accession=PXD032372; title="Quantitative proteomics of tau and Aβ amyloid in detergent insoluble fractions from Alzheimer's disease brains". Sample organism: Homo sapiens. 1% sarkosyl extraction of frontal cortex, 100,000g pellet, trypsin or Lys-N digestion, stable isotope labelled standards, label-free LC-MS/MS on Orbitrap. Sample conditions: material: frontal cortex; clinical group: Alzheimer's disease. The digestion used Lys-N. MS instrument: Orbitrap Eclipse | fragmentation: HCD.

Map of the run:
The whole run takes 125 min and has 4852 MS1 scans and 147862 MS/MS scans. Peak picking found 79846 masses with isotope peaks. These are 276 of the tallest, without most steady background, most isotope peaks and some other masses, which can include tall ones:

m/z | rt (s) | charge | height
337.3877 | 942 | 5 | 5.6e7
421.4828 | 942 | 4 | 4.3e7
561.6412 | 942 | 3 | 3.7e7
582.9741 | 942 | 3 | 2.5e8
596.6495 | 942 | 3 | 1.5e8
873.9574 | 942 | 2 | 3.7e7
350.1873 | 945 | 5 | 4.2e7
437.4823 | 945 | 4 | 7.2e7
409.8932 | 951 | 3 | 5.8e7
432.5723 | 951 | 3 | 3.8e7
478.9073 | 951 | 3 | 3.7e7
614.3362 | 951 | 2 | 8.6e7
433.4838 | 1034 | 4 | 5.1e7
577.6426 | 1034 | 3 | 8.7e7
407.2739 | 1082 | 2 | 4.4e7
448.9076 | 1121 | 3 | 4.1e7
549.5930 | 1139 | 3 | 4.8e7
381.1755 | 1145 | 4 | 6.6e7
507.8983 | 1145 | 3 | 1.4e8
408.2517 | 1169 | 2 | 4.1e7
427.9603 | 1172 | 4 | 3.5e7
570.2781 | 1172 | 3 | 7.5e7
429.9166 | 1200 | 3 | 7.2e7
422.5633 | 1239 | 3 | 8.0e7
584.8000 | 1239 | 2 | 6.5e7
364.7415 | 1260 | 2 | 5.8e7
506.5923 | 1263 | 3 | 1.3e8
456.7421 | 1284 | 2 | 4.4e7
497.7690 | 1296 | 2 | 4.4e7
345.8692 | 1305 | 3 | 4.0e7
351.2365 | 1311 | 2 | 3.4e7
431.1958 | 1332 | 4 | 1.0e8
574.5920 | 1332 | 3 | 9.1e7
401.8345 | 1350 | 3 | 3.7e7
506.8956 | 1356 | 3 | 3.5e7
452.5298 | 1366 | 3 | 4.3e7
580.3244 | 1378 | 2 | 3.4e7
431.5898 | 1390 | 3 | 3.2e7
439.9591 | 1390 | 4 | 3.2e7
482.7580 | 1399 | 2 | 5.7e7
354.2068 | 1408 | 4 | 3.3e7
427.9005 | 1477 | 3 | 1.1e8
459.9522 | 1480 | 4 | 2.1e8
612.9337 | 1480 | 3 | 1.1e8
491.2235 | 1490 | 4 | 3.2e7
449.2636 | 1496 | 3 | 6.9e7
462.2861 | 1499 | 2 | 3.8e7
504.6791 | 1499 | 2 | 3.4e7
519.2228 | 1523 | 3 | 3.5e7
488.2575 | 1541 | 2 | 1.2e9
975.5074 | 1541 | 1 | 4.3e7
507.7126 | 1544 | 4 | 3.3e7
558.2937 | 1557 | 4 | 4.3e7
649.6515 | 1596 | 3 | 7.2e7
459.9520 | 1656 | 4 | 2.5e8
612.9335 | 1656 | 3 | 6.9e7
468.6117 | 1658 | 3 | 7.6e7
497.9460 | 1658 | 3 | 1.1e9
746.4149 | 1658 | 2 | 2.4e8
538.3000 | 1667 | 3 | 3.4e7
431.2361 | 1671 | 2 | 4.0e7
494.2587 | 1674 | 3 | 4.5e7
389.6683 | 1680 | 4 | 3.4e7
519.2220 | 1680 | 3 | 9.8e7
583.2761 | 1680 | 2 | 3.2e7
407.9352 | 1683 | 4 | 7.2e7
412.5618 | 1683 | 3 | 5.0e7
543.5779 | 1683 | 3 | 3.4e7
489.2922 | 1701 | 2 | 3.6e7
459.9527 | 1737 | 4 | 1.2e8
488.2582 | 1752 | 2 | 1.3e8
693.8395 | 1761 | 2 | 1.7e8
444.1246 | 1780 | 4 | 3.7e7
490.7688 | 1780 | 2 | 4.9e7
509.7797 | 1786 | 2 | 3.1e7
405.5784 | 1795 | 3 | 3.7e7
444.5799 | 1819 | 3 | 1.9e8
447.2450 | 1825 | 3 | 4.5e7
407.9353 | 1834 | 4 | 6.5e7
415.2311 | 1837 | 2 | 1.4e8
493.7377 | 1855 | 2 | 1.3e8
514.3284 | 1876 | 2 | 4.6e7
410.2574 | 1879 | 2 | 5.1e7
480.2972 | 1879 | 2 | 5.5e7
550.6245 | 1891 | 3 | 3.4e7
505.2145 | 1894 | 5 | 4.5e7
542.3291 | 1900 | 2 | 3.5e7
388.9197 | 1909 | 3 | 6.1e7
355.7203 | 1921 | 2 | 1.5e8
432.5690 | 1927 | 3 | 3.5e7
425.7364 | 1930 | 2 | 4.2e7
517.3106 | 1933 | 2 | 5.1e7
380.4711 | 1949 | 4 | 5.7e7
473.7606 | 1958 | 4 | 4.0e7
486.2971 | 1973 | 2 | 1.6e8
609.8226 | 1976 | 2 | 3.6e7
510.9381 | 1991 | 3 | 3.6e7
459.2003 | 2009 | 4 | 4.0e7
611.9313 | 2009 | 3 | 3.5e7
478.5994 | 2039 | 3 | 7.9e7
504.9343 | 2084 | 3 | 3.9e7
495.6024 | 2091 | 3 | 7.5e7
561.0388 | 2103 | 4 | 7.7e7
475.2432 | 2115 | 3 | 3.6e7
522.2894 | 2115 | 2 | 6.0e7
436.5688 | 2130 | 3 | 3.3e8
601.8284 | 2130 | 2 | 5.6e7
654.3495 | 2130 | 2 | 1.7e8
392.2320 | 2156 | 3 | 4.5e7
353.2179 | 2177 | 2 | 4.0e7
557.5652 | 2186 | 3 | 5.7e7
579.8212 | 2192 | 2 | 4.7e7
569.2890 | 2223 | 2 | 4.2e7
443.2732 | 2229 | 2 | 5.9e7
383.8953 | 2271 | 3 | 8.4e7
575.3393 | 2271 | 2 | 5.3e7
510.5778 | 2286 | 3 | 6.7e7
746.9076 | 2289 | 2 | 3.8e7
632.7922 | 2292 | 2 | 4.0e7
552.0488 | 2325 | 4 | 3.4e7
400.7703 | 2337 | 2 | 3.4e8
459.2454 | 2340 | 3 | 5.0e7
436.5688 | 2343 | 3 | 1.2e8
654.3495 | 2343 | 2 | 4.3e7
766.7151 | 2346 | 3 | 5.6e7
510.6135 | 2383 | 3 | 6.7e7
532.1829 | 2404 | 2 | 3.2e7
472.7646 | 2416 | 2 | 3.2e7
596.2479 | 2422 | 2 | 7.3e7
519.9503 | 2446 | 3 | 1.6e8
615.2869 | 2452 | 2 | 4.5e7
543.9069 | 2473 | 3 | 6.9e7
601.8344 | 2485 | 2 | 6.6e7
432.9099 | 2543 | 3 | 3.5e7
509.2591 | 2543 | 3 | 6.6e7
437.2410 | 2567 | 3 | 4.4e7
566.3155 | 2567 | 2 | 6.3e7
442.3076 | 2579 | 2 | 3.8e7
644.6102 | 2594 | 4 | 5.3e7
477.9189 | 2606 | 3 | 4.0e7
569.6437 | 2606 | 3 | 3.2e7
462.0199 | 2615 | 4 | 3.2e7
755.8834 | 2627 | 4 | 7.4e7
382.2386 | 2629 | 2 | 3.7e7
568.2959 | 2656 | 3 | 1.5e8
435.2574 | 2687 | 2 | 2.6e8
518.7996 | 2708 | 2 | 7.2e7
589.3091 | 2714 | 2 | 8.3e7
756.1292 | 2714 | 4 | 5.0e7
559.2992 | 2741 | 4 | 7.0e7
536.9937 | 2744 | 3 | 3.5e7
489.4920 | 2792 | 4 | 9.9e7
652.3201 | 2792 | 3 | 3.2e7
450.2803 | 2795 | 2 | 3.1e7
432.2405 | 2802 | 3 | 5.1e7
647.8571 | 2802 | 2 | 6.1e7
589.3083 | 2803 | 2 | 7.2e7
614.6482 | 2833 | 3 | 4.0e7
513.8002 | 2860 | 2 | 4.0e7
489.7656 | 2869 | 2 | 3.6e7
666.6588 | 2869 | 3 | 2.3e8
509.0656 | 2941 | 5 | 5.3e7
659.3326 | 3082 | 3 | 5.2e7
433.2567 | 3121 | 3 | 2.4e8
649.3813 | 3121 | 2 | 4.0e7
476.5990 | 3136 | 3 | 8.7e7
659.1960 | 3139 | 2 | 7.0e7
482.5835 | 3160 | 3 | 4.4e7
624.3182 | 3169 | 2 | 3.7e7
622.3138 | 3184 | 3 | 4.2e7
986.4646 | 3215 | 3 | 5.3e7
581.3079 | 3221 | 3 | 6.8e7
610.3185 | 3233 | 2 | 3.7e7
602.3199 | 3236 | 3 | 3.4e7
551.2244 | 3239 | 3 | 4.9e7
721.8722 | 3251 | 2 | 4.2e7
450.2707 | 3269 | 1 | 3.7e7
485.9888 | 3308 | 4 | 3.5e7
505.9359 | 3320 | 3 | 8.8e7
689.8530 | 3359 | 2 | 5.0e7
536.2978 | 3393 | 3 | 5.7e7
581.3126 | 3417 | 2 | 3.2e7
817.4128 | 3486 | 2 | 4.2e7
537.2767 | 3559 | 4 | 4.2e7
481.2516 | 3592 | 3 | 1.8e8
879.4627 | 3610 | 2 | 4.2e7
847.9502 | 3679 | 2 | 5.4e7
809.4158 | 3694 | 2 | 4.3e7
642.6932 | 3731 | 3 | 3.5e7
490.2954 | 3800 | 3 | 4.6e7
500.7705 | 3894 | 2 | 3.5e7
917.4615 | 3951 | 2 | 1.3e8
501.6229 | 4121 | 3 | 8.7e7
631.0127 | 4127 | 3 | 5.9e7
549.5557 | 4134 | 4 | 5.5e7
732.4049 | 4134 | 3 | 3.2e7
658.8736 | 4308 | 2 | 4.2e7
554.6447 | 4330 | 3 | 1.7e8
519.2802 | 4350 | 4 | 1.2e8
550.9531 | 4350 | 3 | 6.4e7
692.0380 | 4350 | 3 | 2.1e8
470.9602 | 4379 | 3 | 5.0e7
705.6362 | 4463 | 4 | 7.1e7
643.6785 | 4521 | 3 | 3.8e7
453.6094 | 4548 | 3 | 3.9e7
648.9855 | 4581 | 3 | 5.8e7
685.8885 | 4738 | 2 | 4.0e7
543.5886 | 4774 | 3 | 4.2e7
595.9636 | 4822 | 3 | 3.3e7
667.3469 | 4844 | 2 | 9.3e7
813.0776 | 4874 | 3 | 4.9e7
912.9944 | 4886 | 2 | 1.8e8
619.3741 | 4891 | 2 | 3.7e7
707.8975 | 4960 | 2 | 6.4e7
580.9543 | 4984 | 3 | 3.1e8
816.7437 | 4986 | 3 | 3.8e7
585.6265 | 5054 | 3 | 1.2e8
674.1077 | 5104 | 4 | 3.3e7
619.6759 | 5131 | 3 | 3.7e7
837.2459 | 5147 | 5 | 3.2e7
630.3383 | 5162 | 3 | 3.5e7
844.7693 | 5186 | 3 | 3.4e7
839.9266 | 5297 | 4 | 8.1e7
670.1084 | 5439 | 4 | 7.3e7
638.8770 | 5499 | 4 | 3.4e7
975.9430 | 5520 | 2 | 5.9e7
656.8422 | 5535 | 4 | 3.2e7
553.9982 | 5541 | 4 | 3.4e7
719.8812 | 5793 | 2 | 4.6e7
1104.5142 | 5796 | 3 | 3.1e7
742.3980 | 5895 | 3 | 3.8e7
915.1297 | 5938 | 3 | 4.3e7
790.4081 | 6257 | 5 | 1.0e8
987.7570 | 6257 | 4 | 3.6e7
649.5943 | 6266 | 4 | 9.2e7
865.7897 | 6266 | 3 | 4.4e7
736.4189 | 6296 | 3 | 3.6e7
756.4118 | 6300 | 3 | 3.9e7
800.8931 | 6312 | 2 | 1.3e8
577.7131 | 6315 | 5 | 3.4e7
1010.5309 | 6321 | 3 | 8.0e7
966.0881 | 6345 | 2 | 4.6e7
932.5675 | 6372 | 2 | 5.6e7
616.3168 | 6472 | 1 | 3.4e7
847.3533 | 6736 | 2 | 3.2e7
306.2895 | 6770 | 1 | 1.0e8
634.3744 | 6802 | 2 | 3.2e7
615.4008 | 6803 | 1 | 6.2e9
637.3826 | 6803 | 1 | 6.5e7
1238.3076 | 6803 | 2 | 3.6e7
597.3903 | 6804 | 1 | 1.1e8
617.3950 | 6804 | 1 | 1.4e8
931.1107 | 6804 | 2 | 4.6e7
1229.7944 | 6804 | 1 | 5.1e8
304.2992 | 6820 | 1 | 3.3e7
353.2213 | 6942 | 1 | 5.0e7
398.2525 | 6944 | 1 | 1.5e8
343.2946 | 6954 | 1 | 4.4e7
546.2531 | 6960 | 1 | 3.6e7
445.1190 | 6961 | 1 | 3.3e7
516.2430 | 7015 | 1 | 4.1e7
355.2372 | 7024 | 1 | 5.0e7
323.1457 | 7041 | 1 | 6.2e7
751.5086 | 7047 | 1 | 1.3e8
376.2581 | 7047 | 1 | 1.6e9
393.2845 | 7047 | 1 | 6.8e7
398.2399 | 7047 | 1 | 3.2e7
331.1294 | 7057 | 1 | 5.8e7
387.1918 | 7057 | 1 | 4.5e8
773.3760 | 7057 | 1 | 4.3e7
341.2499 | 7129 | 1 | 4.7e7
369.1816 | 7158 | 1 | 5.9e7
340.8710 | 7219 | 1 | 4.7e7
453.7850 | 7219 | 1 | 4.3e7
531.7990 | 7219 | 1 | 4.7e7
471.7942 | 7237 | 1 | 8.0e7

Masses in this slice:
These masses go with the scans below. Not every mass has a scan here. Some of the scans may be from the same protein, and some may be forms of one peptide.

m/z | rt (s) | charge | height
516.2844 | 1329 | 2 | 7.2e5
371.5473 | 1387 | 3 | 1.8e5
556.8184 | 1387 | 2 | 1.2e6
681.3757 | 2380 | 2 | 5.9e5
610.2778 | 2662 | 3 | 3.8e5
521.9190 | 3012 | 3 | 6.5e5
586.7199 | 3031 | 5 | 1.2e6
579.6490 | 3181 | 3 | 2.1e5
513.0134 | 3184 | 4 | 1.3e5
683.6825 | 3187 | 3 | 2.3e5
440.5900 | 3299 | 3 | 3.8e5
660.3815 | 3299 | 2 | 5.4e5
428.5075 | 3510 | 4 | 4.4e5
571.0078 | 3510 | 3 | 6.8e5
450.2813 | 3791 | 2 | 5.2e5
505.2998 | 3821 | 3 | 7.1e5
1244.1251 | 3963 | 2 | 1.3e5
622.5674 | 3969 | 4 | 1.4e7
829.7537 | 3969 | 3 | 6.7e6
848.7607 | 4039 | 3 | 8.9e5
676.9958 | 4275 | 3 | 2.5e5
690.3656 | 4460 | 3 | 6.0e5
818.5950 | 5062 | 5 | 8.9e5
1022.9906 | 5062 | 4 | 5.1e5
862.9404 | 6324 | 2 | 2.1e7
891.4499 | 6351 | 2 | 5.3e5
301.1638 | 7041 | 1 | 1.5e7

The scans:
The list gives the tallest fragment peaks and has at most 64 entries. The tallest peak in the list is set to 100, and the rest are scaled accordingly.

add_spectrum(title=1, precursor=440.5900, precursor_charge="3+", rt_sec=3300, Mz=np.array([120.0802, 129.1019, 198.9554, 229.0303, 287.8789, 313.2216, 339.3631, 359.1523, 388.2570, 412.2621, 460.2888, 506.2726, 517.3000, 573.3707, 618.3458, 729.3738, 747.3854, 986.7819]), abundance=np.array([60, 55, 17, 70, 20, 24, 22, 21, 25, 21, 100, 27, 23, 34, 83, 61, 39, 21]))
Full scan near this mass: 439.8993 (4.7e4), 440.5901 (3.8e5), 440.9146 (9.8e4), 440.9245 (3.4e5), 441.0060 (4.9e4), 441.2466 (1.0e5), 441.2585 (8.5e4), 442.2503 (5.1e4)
Marked peaks:
ion	m/z
y3	388.2570
y4	517.3000
y5	618.3458
y6	747.3854
b3	313.2216
b4	460.2888
b5	573.3707
y1-18	129.1019
y6-18	729.3738
internal TEQ	359.1523
immonium F	120.0802
Best hit: KALFLETEQLK (prob. 99%)
From: CD166 antigen (ALCAM, Q13740)

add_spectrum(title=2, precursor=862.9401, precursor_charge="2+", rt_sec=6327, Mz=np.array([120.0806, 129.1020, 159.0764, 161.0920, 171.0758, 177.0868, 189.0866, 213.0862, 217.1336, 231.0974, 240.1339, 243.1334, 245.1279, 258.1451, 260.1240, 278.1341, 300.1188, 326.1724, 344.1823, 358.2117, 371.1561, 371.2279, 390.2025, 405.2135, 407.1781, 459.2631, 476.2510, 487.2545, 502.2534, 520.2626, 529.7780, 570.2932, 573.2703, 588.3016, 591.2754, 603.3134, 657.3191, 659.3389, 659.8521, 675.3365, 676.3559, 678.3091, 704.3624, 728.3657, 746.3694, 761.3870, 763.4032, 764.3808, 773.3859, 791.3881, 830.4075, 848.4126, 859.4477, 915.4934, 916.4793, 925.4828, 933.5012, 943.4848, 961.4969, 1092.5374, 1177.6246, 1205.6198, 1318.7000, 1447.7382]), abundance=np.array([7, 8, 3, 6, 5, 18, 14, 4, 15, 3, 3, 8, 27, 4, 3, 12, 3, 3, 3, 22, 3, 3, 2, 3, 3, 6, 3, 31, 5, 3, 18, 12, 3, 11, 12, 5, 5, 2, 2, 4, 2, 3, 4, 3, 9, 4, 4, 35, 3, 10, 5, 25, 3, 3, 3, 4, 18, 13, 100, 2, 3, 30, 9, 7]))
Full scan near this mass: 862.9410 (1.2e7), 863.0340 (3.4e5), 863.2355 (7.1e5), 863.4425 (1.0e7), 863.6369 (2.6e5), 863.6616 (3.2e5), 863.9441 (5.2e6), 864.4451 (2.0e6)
Marked peaks:
ion	m/z
y2	177.0868
y3	278.1341
y4	407.1781
y5	520.2626
y7	764.3808
b2	258.1451
b3	405.2135
b4	476.2510
b5	591.2754
b6	678.3091
b7	791.3881
b8	848.4126
b9	961.4969
b10(2+)	529.7780
b11	1205.6198
b11(2+)	603.3134
b12	1318.7000
b12(2+)	659.8521
b13	1447.7382
y2-18	159.0764
y3-18	260.1240
y5-18	502.2534
y7-18	746.3694
y8-18	859.4477
y9-18	916.4793
b2-18	240.1339
b5-18	573.2703
b7-18	773.3859
b8-18	830.4075
b9-18	943.4848
a9	933.5012
a11	1177.6246
internal TS-28	161.0920
internal TS-18	171.0758
internal TS	189.0866
internal ET-18	213.0862
internal PF-28	217.1336
internal ET	231.0974
internal LE	243.1334
internal PF	245.1279
internal LET-18	326.1724
internal LET	344.1823
internal IPF	358.2117
internal SLGI	371.2279
internal FLE	390.2025
internal PFLE	487.2545
internal PFLET	588.3016
internal PFLETS	675.3365
immonium F	120.0806
Best hit: KEFADSLGIPFLETSA (prob. 99%)
From: Ras-related protein Rab-1A (RAB1A, P62820) (or a close relative)

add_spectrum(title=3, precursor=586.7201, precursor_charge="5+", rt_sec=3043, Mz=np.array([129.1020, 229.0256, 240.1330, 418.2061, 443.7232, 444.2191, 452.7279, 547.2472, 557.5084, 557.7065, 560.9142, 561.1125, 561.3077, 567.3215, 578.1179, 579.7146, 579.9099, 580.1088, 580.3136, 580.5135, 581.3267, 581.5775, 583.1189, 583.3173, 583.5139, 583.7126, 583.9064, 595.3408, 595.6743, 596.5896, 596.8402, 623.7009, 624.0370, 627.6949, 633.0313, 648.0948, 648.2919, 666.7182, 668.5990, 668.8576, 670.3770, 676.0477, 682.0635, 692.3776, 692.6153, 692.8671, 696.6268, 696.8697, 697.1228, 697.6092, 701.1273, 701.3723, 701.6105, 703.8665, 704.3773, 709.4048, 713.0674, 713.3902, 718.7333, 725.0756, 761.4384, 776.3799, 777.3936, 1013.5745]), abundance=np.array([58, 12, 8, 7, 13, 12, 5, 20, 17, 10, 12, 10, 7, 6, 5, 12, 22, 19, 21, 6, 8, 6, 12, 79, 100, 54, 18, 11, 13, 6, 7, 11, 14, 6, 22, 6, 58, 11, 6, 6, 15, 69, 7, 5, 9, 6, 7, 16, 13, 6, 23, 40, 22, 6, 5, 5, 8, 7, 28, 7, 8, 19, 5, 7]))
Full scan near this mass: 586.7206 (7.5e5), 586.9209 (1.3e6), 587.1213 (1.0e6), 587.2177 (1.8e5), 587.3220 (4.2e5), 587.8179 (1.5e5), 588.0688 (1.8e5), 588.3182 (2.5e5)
Marked peaks:
ion	m/z
y3	418.2061
y4	547.2472
y5	648.2919
y6	776.3799
y7(2+)	452.7279
b16(3+)	595.3408
b17(3+)	633.0313
b18(2+)	1013.5745
b18(3+)	676.0477
b19(3+)	718.7333
b20(3+)	761.4384
y7-18(2+)	443.7232
y7-17(2+)	444.2191
parent-18(5+)	583.1189
parent-17(5+)	583.3173
parent-17(5+) isotope	583.5139
parent-17(5+) 2nd isotope	583.7126
b16(3+) isotope	595.6743
Best hit: KNVVGARRSSWRVISSIEQKTERNE (prob. 90%)
From: 14-3-3 protein beta/alpha (YWHAB, P31946)

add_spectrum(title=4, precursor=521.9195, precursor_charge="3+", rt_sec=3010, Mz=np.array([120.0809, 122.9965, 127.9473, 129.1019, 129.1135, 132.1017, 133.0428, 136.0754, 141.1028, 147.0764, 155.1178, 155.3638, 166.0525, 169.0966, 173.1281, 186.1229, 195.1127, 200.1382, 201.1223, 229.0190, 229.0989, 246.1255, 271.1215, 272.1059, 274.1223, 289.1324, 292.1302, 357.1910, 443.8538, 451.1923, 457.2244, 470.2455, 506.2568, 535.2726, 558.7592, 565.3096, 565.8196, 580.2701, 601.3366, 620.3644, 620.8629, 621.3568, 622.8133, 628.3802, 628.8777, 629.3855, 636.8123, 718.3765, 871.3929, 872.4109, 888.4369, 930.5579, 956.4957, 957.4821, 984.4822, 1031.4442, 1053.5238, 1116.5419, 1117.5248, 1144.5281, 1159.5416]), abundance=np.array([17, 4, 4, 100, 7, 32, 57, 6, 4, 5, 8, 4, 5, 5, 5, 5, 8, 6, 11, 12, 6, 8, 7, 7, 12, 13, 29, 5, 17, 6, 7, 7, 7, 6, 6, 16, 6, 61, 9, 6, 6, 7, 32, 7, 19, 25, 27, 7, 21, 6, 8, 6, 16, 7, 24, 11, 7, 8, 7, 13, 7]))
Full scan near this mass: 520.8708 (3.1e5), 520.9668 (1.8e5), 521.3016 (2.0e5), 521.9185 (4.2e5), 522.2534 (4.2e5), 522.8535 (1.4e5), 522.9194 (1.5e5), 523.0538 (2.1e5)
Marked peaks:
ion	m/z
y1	132.1017
y2	292.1302
b2	289.1324
b4	457.2244
b10	1159.5416
b10(2+)	580.2701
b11(2+)	636.8123
y2-18	274.1223
b2-18	271.1215
b2-17	272.1059
immonium R	129.1135
immonium C(cam)	133.0428
Best hit: KC(cam)PALRESC(cam)GLC(cam)L (prob. 90%)
From: Plexin-A1 (PLXNA1, Q9UIW2)

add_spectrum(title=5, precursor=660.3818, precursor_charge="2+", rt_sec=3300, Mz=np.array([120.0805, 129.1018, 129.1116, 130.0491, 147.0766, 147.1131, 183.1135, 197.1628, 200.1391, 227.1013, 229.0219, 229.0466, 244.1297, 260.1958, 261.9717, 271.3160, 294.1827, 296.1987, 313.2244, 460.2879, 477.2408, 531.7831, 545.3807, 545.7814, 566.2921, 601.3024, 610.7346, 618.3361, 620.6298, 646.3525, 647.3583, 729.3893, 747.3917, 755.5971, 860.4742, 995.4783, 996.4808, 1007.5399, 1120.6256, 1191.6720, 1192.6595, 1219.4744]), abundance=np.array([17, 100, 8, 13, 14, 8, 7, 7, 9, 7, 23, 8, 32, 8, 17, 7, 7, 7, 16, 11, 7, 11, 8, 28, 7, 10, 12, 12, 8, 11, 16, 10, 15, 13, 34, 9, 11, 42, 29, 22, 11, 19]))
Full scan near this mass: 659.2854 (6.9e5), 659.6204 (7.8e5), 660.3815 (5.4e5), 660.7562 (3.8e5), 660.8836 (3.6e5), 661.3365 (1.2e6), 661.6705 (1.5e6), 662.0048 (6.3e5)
The same neutral mass as scan 1, at another charge and at about the same time. The peaks in common include scan 1's b3, b4, y5 and y6.
Marked peaks:
ion	m/z
y1	147.1131
y2	260.1958
y5	618.3361
y6	747.3917
y7	860.4742
y8	1007.5399
y9	1120.6256
y10	1191.6720
b2	200.1391
b3	313.2244
b4	460.2879
y1-18	129.1018
y6-18	729.3893
b2-17	183.1135
b3-17	296.1987
immonium F	120.0805
Best hit: KALFLETEQLK (prob. 99%)
From: CD166 antigen (ALCAM, Q13740)

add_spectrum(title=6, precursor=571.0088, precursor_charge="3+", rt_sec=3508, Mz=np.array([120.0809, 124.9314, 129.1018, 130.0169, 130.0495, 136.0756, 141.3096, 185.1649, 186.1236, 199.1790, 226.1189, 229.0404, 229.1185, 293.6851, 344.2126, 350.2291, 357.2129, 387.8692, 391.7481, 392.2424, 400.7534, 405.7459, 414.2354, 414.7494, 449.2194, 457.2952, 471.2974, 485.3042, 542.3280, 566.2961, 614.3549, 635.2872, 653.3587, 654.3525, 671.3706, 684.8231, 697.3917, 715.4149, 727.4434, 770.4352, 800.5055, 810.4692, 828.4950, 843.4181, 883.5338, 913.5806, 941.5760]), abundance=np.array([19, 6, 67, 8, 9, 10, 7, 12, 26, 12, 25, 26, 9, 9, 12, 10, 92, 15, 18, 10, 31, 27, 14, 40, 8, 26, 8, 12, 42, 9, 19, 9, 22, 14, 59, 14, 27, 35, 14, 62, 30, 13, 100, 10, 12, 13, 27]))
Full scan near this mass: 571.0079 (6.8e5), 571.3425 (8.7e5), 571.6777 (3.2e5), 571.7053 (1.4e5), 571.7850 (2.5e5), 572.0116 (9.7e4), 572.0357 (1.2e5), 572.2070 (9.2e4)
Marked peaks:
ion	m/z
y3	357.2129
y4	485.3042
y5	542.3280
y6	671.3706
y7	770.4352
y8	883.5338
b5	614.3549
b6	715.4149
b7	828.4950
b7(2+)	414.7494
b8	941.5760
b8(2+)	471.2974
y6-18	653.3587
y6-17	654.3525
b6-18	697.3917
b7-18	810.4692
b7-18(2+)	405.7459
a8	913.5806
internal GK	186.1236
internal PQ	226.1189
internal VE	229.1185
internal VEGK	414.2354
Best hit: KRESLTLIVEGKPQI (prob. 99%)
From: CD166 antigen (ALCAM, Q13740)

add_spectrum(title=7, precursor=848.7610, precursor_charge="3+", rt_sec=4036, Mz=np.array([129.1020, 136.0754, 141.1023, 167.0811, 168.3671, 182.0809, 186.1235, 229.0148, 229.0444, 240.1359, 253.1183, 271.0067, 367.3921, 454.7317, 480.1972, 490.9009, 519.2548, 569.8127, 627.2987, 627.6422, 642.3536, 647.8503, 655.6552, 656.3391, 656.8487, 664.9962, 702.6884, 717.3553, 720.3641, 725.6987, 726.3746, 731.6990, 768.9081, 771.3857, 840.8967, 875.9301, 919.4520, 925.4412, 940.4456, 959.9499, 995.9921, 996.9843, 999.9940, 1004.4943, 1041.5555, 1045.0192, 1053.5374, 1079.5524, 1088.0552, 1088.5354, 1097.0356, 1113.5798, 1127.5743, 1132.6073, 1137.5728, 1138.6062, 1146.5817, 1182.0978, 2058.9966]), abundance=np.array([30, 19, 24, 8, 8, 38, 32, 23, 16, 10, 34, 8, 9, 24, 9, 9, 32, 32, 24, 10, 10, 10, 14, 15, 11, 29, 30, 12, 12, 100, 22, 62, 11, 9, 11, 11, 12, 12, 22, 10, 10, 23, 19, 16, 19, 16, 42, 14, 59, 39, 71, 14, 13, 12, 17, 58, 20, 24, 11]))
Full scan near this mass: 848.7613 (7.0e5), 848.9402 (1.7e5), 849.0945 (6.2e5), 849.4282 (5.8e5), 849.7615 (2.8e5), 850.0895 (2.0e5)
Marked peaks:
ion	m/z
y1	182.0809
y2	253.1183
b7	771.3857
b8(2+)	454.7317
b9(2+)	519.2548
b16(2+)	940.4456
b17(2+)	996.9843
b18(2+)	1053.5374
b19(2+)	1097.0356
b20(2+)	1146.5817
b21(2+)	1182.0978
b2-17	240.1359
b18-17(2+)	1045.0192
b19-18(2+)	1088.0552
b19-17(2+)	1088.5354
b20-18(2+)	1137.5728
immonium Y	136.0754
Best hit: K(cam)AVTEQGHELSNEERNLLSVAY (prob. 20%); else (cam)-KAVTEQGHELSNEERNLLSVAY (prob. 10%)
From: 14-3-3 protein beta/alpha (YWHAB, P31946), if the peptide is right

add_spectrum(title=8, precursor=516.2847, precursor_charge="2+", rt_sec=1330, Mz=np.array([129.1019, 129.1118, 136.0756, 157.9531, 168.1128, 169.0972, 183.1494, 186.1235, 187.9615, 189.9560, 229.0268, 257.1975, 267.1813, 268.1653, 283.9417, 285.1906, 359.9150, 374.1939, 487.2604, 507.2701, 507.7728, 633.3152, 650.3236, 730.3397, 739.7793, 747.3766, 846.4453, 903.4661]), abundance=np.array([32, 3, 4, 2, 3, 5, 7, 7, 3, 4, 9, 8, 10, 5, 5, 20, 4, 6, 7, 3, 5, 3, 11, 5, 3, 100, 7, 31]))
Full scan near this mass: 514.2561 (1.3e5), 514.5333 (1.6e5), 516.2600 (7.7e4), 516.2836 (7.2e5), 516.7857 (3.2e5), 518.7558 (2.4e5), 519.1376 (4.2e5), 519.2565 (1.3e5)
Marked peaks:
ion	m/z
y4	487.2604
y5	650.3236
y6	747.3766
y6(2+)	374.1939
y7	846.4453
y8	903.4661
b2	186.1235
b3	285.1906
b2-18	168.1128
b2-17	169.0972
b3-18	267.1813
b3-17	268.1653
a3	257.1975
parent-17(2+)	507.7728
immonium R	129.1118
immonium Y	136.0756
Best hit: KGVPYSQRP (prob. 99%)
From: Plexin-A1 (PLXNA1, Q9UIW2)

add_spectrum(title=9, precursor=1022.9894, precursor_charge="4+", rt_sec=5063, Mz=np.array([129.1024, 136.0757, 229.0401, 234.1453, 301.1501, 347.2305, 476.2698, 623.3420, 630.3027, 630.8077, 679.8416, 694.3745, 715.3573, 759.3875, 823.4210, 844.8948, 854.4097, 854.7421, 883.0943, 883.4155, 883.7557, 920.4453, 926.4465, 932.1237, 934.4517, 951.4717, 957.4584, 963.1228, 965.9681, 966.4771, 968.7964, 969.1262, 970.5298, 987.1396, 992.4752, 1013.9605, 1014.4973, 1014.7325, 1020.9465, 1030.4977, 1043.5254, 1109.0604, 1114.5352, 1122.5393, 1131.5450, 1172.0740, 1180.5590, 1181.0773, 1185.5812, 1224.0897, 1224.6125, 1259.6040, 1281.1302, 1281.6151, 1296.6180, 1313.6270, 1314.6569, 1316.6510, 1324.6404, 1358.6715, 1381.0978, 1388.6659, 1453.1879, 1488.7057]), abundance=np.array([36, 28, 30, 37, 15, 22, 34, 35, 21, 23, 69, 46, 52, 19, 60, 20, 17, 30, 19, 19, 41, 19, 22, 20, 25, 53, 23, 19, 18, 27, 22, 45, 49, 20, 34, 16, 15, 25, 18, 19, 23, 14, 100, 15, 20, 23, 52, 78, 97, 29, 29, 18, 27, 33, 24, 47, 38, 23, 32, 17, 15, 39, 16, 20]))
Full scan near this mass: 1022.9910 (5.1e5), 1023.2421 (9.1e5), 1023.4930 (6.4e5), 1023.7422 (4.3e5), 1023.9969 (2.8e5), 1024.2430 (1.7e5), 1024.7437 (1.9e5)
Marked peaks:
ion	m/z
y2	234.1453
y3	347.2305
y4	476.2698
y5	623.3420
y6	694.3745
y7	823.4210
y8	951.4717
y9	1114.5352
y10	1185.5812
y11	1313.6270
y27(3+)	987.1396
b3	301.1501
b8	1043.5254
b10	1259.6040
b10(2+)	630.3027
b11	1358.6715
b11(2+)	679.8416
b12(2+)	715.3573
b15(2+)	844.8948
b17(2+)	965.9681
b21(2+)	1180.5590
b22(2+)	1224.0897
b23(2+)	1281.1302
b23(3+)	854.4097
b24(2+)	1324.6404
b24(3+)	883.4155
b25(2+)	1388.6659
b26(3+)	968.7964
b27(3+)	992.4752
y1-18	129.1024
y8-17	934.4517
y11-17	1296.6180
b17-17(2+)	957.4584
b20-17(2+)	1122.5393
b21-17(2+)	1172.0740
immonium Y	136.0757
b10(2+) isotope	630.8077
b23(3+) isotope	854.7421
b24(3+) isotope	883.7557
b17(2+) isotope	966.4771
b26(3+) isotope	969.1262
Best hit: KGDYFRYLSEVASGDNKQTTVSNSQQAYQEAFEISK (prob. 99%)
From: 14-3-3 protein beta/alpha (YWHAB, P31946)

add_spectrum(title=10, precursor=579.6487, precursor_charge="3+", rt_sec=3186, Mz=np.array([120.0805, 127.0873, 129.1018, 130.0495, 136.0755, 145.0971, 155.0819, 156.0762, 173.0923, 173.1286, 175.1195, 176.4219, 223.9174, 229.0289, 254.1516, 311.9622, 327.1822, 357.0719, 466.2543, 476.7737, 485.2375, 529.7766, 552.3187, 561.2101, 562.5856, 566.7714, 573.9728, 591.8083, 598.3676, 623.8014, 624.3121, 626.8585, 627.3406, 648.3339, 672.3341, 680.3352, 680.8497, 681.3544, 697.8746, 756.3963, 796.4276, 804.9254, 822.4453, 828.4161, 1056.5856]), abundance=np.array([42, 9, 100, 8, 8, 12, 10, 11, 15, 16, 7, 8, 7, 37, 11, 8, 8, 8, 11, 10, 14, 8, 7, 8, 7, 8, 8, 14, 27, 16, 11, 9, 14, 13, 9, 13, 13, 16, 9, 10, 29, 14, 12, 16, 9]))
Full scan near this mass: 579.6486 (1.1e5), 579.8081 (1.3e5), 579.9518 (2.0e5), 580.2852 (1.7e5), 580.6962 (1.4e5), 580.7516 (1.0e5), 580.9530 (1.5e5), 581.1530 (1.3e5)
Marked peaks:
ion	m/z
y7	796.4276
y9	1056.5856
y11(2+)	626.8585
y13(3+)	466.2543
y14(2+)	756.3963
y15(2+)	804.9254
b5	485.2375
b7	681.3544
b8	828.4161
y1-18	129.1018
parent-17(3+)	573.9728
immonium F	120.0805
Best hit: KPDGSPVFIAFRSSTK (prob. 90%)
From: CD166 antigen (ALCAM, Q13740)

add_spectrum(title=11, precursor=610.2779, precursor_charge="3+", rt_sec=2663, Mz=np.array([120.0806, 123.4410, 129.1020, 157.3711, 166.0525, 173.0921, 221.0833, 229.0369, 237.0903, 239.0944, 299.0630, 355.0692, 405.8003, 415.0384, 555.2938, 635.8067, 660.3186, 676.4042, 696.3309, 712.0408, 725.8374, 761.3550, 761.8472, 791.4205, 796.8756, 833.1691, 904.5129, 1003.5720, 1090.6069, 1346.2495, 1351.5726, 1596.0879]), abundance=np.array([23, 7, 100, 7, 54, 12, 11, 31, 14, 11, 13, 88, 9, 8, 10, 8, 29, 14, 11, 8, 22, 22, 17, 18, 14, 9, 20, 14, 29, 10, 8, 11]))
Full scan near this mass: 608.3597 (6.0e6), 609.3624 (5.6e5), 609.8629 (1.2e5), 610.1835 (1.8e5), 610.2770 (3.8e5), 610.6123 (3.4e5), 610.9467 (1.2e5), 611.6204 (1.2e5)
Marked peaks:
ion	m/z
y1	166.0525
y2	237.0903
b11(2+)	660.3186
b12(2+)	725.8374
b13(2+)	761.3550
b14(2+)	796.8756
y2-64	173.0921
Best hit: KLAEQAERYDDMAAAM(ox) (prob. 90%)
From: 14-3-3 protein beta/alpha (YWHAB, P31946)

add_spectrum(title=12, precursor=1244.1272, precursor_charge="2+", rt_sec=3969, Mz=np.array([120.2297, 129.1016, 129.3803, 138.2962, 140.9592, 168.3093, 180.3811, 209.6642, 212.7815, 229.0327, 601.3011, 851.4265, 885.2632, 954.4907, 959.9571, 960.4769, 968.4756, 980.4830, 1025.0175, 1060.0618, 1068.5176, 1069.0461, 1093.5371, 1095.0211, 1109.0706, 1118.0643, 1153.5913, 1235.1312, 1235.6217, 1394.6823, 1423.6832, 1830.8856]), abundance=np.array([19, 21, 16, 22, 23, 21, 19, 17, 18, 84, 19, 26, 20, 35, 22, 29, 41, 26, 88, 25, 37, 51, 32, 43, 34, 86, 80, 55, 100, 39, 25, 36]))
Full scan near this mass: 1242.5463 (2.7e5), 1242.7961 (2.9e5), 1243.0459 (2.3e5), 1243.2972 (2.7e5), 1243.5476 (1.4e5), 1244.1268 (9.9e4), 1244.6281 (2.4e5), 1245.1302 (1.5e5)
Marked peaks:
ion	m/z
y12	1394.6823
y16	1830.8856
y19(2+)	1095.0211
b8	851.4265
b9	980.4830
b13	1423.6832
b17(2+)	968.4756
b18(2+)	1025.0175
b20(2+)	1118.0643
b21(2+)	1153.5913
b17-17(2+)	959.9571
b20-18(2+)	1109.0706
Best hit: KAVTEQGHELSNEERNLLSVAY (prob. 99%)
From: 14-3-3 protein beta/alpha (YWHAB, P31946)

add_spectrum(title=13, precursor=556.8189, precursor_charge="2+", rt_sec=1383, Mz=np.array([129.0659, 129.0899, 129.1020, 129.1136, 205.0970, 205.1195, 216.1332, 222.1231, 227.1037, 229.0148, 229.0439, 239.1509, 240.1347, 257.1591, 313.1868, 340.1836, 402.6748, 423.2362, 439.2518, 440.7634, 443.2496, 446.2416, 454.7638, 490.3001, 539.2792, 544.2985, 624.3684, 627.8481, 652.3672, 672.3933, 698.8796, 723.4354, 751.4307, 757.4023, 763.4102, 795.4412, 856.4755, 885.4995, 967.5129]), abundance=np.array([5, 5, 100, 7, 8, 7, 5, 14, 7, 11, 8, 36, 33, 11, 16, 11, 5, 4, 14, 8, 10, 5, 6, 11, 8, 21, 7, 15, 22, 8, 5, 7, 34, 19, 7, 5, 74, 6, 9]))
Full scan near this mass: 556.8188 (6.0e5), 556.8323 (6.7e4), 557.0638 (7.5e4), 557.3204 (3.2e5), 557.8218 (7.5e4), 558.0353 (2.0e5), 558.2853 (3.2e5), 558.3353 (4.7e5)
Marked peaks:
ion	m/z
y2	205.1195
y5	544.2985
y6	672.3933
y8	856.4755
b2	257.1591
b7	795.4412
b8(2+)	454.7638
y9-17	967.5129
b2-18	239.1509
b2-17	240.1347
b4-18	423.2362
b8-17(2+)	446.2416
internal PSK	313.1868
internal PSKPE	539.2792
internal PSKPEI	652.3672
Best hit: KQPSKPEIVS (prob. 99%)
From: CD166 antigen (ALCAM, Q13740)

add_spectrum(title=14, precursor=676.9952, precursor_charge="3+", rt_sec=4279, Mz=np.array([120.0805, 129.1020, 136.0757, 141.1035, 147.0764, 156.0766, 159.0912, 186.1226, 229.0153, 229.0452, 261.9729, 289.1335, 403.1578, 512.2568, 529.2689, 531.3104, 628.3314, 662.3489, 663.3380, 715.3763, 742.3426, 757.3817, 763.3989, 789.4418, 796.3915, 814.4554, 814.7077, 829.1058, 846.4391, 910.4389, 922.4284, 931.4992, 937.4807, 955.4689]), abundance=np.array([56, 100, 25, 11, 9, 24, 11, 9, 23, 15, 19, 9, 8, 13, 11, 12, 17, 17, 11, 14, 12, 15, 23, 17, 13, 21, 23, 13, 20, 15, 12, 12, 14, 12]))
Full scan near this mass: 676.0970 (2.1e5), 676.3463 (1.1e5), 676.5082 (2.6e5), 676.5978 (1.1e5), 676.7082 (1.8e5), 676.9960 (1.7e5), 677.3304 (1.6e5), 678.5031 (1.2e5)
Marked peaks:
ion	m/z
y5	531.3104
y6	662.3489
y7	763.3989
y8	910.4389
b5	529.2689
b6	628.3314
b7	757.3817
y1-18	129.1020
y8-64	846.4391
y13-17(2+)	742.3426
immonium F	120.0805
Best hit: KNATNVEQSFM(ox)TMAAEIK (prob. 90%)
From: Ras-related protein Rab-1A (RAB1A, P62820)

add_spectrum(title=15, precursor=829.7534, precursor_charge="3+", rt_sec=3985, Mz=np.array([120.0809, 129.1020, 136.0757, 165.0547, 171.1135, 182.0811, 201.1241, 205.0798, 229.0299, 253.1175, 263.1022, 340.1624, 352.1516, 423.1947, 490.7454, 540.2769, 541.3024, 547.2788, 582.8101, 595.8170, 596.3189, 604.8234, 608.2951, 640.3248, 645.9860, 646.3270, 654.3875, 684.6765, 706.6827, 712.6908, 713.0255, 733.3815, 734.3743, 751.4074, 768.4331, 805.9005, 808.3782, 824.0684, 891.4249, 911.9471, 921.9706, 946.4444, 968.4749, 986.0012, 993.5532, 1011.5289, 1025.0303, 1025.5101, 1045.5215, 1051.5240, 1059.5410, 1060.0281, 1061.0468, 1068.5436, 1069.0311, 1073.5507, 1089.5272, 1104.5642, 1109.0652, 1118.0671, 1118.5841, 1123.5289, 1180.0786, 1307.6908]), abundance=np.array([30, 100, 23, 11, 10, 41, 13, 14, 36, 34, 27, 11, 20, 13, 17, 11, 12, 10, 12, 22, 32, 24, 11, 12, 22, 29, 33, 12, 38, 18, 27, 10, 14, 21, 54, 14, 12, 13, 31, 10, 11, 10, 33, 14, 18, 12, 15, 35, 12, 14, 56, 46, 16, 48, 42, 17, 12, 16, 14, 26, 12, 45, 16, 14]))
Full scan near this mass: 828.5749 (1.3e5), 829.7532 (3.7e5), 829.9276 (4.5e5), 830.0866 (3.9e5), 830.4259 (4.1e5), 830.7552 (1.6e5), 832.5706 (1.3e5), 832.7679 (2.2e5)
Same neutral mass as scan 12, at another charge and at about the same time. Recurring here: scan 12's b17(2+), b18(2+) and b20(2+).
Marked peaks:
ion	m/z
y1	182.0811
y2	253.1175
y21(2+)	1180.0786
b9(2+)	490.7454
b10(2+)	547.2788
b16(2+)	911.9471
b17(2+)	968.4749
b18(2+)	1025.0303
b19(2+)	1068.5436
b20(2+)	1118.0671
b6-17	640.3248
b19-18(2+)	1059.5410
b19-17(2+)	1060.0281
b20-18(2+)	1109.0652
parent-17(3+)	824.0684
immonium Y	136.0757
Best hit: KAVTEQGHELSNEERNLLSVAY (prob. 90%)
From: 14-3-3 protein beta/alpha (YWHAB, P31946)
Likely co-fragmented peptide: KNQVALNPQNTVFDA, charge 2, m/z 829.93; its peaks: y2 205.0798, y3 352.1516, b7 768.4331, y8 891.4249, b9 993.5532

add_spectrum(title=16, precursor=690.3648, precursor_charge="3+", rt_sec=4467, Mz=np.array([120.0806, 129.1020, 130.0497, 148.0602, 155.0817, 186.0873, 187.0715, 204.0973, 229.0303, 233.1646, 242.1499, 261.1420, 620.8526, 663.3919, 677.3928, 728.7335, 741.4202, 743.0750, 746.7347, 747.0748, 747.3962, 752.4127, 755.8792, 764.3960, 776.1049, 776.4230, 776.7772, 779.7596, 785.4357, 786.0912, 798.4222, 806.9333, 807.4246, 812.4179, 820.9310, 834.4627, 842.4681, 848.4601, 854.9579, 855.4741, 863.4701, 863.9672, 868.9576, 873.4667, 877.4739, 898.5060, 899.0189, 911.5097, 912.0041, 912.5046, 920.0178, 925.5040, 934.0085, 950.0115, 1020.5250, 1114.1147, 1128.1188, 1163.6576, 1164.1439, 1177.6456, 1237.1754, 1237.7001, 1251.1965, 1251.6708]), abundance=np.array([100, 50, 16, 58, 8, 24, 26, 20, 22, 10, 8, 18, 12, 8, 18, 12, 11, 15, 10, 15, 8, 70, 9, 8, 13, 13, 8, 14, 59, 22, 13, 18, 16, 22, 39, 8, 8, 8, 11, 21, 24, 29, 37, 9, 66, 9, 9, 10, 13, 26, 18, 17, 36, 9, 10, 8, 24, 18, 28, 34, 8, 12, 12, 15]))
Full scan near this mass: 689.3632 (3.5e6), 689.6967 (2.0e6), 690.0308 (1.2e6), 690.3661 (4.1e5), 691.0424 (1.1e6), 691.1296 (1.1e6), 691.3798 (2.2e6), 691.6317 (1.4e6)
Marked peaks:
ion	m/z
y1	148.0602
y2	261.1420
y5	677.3928
y12(2+)	806.9333
b7	855.4741
y1-18	130.0497
y12-17(2+)	798.4222
b2-18(2+)	120.0806
Best hit: KQAEERLERDHIFRLE (prob. 80%)
From: Terminal uridylyltransferase 4 (TUT4, Q5TAX3), if the peptide is right

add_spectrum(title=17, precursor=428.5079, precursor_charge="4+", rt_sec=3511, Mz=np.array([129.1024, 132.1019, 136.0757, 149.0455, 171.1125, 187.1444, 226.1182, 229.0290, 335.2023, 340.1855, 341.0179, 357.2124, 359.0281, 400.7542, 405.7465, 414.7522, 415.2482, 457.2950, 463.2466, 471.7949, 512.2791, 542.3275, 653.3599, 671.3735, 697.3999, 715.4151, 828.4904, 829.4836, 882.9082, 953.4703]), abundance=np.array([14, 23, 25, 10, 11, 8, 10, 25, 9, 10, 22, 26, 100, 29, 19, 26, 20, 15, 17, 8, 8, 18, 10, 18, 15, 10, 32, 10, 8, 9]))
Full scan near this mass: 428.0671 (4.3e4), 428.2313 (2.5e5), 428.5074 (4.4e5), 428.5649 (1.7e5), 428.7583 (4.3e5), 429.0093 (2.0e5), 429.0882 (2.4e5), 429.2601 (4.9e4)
Same neutral mass as scan 6, in a different charge state and at about the same time. The peaks in common include scan 6's b6, b7, b7(2+), y3, y5 and y6.
Marked peaks:
ion	m/z
y1	132.1019
y3	357.2124
y5	542.3275
y6	671.3735
b6	715.4151
b7	828.4904
b7(2+)	414.7522
y3-17	340.1855
y6-18	653.3599
b6-18	697.3999
b7-18(2+)	405.7465
Best hit: KRESLTLIVEGKPQI (prob. 90%)
From: CD166 antigen (ALCAM, Q13740)

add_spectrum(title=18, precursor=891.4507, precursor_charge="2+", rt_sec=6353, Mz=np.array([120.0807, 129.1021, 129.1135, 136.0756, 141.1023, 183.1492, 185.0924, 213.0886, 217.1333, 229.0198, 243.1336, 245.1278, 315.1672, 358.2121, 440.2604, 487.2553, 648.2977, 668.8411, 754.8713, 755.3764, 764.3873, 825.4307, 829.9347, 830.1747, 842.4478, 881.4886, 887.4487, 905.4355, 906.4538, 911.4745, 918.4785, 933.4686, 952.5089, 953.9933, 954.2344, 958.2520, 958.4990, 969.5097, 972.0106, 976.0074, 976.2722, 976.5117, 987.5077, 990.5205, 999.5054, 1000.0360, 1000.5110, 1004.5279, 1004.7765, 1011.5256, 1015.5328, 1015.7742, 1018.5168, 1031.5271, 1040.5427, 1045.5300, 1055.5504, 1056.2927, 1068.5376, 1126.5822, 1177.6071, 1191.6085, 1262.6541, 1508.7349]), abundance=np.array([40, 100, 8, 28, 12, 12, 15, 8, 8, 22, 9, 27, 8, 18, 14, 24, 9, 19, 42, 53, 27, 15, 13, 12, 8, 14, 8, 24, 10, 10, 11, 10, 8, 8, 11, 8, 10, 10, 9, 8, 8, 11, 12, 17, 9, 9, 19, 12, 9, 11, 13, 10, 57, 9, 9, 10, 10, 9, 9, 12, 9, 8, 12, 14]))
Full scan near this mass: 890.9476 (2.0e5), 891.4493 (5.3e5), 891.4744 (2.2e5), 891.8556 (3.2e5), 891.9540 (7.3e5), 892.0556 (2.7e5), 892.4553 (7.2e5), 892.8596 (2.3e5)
Marked peaks:
ion	m/z
y7	764.3873
b2	315.1672
b5	648.2977
b8	905.4355
b9	1018.5168
b11	1262.6541
b9-18	1000.5110
a9	990.5205
immonium F	120.0807
Best hit: KE(cam)FADSLGIPFLETSA (prob. 30%); else (cam)-KEFADSLGIPFLETSA (prob. 5%)
From: Ras-related protein Rab-1A (RAB1A, P62820) (or a close relative), if the peptide is right

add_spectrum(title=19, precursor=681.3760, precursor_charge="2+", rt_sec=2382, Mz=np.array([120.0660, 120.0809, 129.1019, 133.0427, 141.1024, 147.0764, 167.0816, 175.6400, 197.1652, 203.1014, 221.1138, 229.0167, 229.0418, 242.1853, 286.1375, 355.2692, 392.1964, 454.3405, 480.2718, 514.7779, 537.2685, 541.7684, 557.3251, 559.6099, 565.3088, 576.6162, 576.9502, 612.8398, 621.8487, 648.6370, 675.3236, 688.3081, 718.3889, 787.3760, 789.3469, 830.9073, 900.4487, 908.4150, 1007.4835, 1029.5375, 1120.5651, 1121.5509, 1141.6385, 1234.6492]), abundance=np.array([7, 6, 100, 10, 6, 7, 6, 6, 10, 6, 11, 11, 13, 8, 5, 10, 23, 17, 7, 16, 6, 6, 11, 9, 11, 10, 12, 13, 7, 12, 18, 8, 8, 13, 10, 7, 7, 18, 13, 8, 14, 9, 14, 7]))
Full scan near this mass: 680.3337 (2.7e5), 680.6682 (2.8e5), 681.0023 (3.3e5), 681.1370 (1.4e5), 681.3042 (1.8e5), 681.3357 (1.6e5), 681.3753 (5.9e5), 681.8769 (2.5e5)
Marked peaks:
ion	m/z
y1	120.0660
y2	221.1138
y8	908.4150
y9	1007.4835
y10	1120.5651
b2	242.1853
b3	355.2692
b4	454.3405
b9(2+)	514.7779
b10	1141.6385
b11(2+)	621.8487
y2-18	203.1014
b11-18(2+)	612.8398
immonium C(cam)	133.0427
Best hit: KLLVGNKC(cam)DLTT (prob. 99%)
From: Ras-related protein Rab-1A (RAB1A, P62820)

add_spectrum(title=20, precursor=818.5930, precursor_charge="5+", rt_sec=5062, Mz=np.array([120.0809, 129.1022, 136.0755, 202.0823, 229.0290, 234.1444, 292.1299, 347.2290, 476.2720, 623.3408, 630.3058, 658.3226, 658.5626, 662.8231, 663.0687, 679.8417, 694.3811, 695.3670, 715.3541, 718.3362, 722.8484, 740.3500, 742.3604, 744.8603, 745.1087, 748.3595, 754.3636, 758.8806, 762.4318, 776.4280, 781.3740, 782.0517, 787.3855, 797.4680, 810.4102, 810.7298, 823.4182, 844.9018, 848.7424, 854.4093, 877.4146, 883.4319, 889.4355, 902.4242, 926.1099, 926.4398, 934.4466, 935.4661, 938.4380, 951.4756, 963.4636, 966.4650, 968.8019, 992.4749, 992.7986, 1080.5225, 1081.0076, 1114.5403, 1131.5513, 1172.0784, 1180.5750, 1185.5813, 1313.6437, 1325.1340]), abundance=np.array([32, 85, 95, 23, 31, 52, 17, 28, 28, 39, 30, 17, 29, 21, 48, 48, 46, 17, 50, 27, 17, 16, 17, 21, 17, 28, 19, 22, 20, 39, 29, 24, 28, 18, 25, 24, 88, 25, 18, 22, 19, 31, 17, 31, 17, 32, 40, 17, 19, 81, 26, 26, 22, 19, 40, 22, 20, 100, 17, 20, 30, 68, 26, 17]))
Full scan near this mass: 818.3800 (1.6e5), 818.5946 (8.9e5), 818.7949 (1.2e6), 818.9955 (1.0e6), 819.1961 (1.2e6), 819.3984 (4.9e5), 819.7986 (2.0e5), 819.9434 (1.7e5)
Same neutral mass as scan 9, at another charge and at about the same time. Shared peaks include that scan's y4, y5, y6, y7, y8, y9, y10 and y11.
Marked peaks:
ion	m/z
y2	234.1444
y3	347.2290
y4	476.2720
y5	623.3408
y6	694.3811
y7	823.4182
y8	951.4756
y9	1114.5403
y10	1185.5813
y11	1313.6437
b10(2+)	630.3058
b11(2+)	679.8417
b12(2+)	715.3541
b13(2+)	758.8806
b14(2+)	787.3855
b15(2+)	844.9018
b19(2+)	1080.5225
b20(3+)	754.3636
b21(2+)	1180.5750
b23(3+)	854.4093
b24(3+)	883.4319
b25(3+)	926.1099
b26(3+)	968.8019
b27(3+)	992.4749
y1-18	129.1022
y8-17	934.4466
b21-17(2+)	1172.0784
internal SN	202.0823
internal YQ	292.1299
immonium F	120.0809
immonium Y	136.0755
b25(3+) isotope	926.4398
Best hit: KGDYFRYLSEVASGDNKQTTVSNSQQAYQEAFEISK (prob. 99%)
From: 14-3-3 protein beta/alpha (YWHAB, P31946)

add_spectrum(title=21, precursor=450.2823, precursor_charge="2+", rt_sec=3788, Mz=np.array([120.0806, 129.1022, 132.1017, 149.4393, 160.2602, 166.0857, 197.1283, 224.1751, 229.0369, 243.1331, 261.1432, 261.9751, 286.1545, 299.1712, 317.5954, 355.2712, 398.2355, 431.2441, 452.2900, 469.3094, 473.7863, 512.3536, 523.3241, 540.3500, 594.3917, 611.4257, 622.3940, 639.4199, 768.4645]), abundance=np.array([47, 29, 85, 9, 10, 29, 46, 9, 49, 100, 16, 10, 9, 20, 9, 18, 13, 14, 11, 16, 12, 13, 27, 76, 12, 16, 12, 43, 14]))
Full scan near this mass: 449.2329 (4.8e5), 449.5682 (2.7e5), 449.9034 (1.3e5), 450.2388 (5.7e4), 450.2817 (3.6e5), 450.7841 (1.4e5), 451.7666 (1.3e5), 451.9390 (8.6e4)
Marked peaks:
ion	m/z
y1	132.1017
y2	261.1432
y4	431.2441
b3	355.2712
b4	469.3094
b5	540.3500
b6	639.4199
b7	768.4645
y2-18	243.1331
b2-18	224.1751
b4-17	452.2900
b5-17	523.3241
b6-17	622.3940
a5	512.3536
a6	611.4257
internal INA	299.1712
Best hit: KLINAVEL (prob. 95%)
From: Methionine--tRNA ligase, cytoplasmic (MARS1, P56192)

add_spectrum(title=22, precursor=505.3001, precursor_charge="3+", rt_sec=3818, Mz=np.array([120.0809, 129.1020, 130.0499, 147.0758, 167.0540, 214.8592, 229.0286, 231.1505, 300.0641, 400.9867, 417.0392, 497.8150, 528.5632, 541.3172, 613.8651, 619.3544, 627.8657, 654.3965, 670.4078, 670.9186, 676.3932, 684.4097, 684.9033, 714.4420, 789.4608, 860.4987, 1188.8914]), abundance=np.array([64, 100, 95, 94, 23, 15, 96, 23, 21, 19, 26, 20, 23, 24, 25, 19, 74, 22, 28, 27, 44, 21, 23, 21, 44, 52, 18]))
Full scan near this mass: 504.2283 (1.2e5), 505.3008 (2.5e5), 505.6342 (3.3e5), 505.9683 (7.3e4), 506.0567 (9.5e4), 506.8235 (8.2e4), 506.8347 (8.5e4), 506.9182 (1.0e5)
Marked peaks:
ion	m/z
y1	147.0758
y6	789.4608
y7	860.4987
b5	541.3172
b6	654.3965
b9(2+)	497.8150
b11(2+)	627.8657
b12(2+)	684.4097
y1-17	130.0499
b2-18(2+)	120.0809
b11-17(2+)	619.3544
Best hit: KQQGVLALRPYLQ (prob. 99%)
From: Methionine--tRNA ligase, cytoplasmic (MARS1, P56192)

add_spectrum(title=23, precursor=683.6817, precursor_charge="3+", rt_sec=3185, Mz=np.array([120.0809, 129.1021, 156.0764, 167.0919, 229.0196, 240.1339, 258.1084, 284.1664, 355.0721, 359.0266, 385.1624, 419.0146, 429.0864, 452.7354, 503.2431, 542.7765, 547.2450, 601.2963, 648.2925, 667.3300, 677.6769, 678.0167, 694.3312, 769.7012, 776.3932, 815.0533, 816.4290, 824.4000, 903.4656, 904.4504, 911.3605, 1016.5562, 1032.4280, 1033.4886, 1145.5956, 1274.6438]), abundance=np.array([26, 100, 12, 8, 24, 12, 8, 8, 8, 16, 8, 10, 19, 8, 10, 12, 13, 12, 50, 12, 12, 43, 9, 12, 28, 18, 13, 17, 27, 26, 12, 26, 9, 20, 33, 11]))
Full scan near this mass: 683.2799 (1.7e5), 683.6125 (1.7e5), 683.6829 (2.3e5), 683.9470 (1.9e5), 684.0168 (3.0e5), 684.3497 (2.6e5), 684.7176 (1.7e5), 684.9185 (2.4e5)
Compared with scan 3, the neutral mass is about 880.54 Da lighter. Recurring here: that scan's y4, y5, y6 and y7(2+).
Marked peaks:
ion	m/z
y4	547.2450
y5	648.2925
y6	776.3932
y7	904.4504
y7(2+)	452.7354
y8	1033.4886
b7	816.4290
b8	903.4656
b9	1016.5562
b10	1145.5956
parent-18(3+)	677.6769
parent-17(3+)	678.0167
internal EQ	258.1084
Best hit: SSWRVISSIEQKTERNE (prob. 90%)
From: 14-3-3 protein beta/alpha (YWHAB, P31946)

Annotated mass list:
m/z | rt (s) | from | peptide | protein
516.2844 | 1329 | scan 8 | KGVPYSQRP | PLXNA1
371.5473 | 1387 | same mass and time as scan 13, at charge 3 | KQPSKPEIVS | ALCAM
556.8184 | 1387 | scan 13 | KQPSKPEIVS | ALCAM
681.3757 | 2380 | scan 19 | KLLVGNKC(cam)DLTT | RAB1A
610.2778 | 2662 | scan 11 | KLAEQAERYDDMAAAM(ox) | YWHAB
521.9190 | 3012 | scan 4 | KC(cam)PALRESC(cam)GLC(cam)L | PLXNA1
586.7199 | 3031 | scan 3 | KNVVGARRSSWRVISSIEQKTERNE | YWHAB
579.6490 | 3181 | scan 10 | KPDGSPVFIAFRSSTK | ALCAM
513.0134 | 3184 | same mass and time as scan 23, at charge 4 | SSWRVISSIEQKTERNE | YWHAB
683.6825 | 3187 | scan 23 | SSWRVISSIEQKTERNE | YWHAB
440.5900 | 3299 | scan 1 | KALFLETEQLK | ALCAM
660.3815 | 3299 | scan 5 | KALFLETEQLK | ALCAM
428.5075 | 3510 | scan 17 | KRESLTLIVEGKPQI | ALCAM
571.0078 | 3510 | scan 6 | KRESLTLIVEGKPQI | ALCAM
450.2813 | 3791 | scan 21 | KLINAVEL | MARS1
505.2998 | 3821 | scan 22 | KQQGVLALRPYLQ | MARS1
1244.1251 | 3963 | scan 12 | KAVTEQGHELSNEERNLLSVAY | YWHAB
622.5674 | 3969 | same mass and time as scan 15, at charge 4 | KAVTEQGHELSNEERNLLSVAY | YWHAB
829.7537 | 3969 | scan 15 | KAVTEQGHELSNEERNLLSVAY | YWHAB
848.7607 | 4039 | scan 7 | K(cam)AVTEQGHELSNEERNLLSVAY (only a guess) | YWHAB, if the peptide is right
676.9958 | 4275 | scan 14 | KNATNVEQSFM(ox)TMAAEIK | RAB1A
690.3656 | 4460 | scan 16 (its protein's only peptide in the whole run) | KQAEERLERDHIFRLE (uncertain) | TUT4, if the peptide is right (rests on one peptide)
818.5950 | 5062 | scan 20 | KGDYFRYLSEVASGDNKQTTVSNSQQAYQEAFEISK | YWHAB
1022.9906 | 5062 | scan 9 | KGDYFRYLSEVASGDNKQTTVSNSQQAYQEAFEISK | YWHAB
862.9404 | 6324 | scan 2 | KEFADSLGIPFLETSA | RAB1A (or a close relative)
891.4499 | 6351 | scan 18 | KE(cam)FADSLGIPFLETSA (only a guess) | RAB1A (or a close relative), if the peptide is right
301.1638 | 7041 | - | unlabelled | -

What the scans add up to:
- Scans 1, 5, 6, 10, 13 and 17: 4 peptides of CD166 antigen (ALCAM, Q13740). These scans cover residues 60-75, 132-152 and 404-418 of its 583 residues.
- Scans 2, 14 and 19: 3 peptides of Ras-related protein Rab-1A (RAB1A, P62820). These scans cover residues 119-130 and 140-173 of its 205 residues. 1 of the peptides could also come from a close relative. Scan 18 may belong here too.
- Scans 3, 9, 11, 12, 15, 20 and 23: 5 peptides of 14-3-3 protein beta/alpha (YWHAB, P31946). These scans cover residues 13-75 and 124-159 of its 246 residues. Scan 7 may belong here too.
- Scans 4 and 8: 2 peptides of Plexin-A1 (PLXNA1, Q9UIW2). These scans cover residues 808-820 and 1541-1549 of its 1896 residues.
- Scans 21 and 22: 2 peptides of Methionine--tRNA ligase, cytoplasmic (MARS1, P56192). These scans cover residues 191-203 and 423-430 of its 900 residues.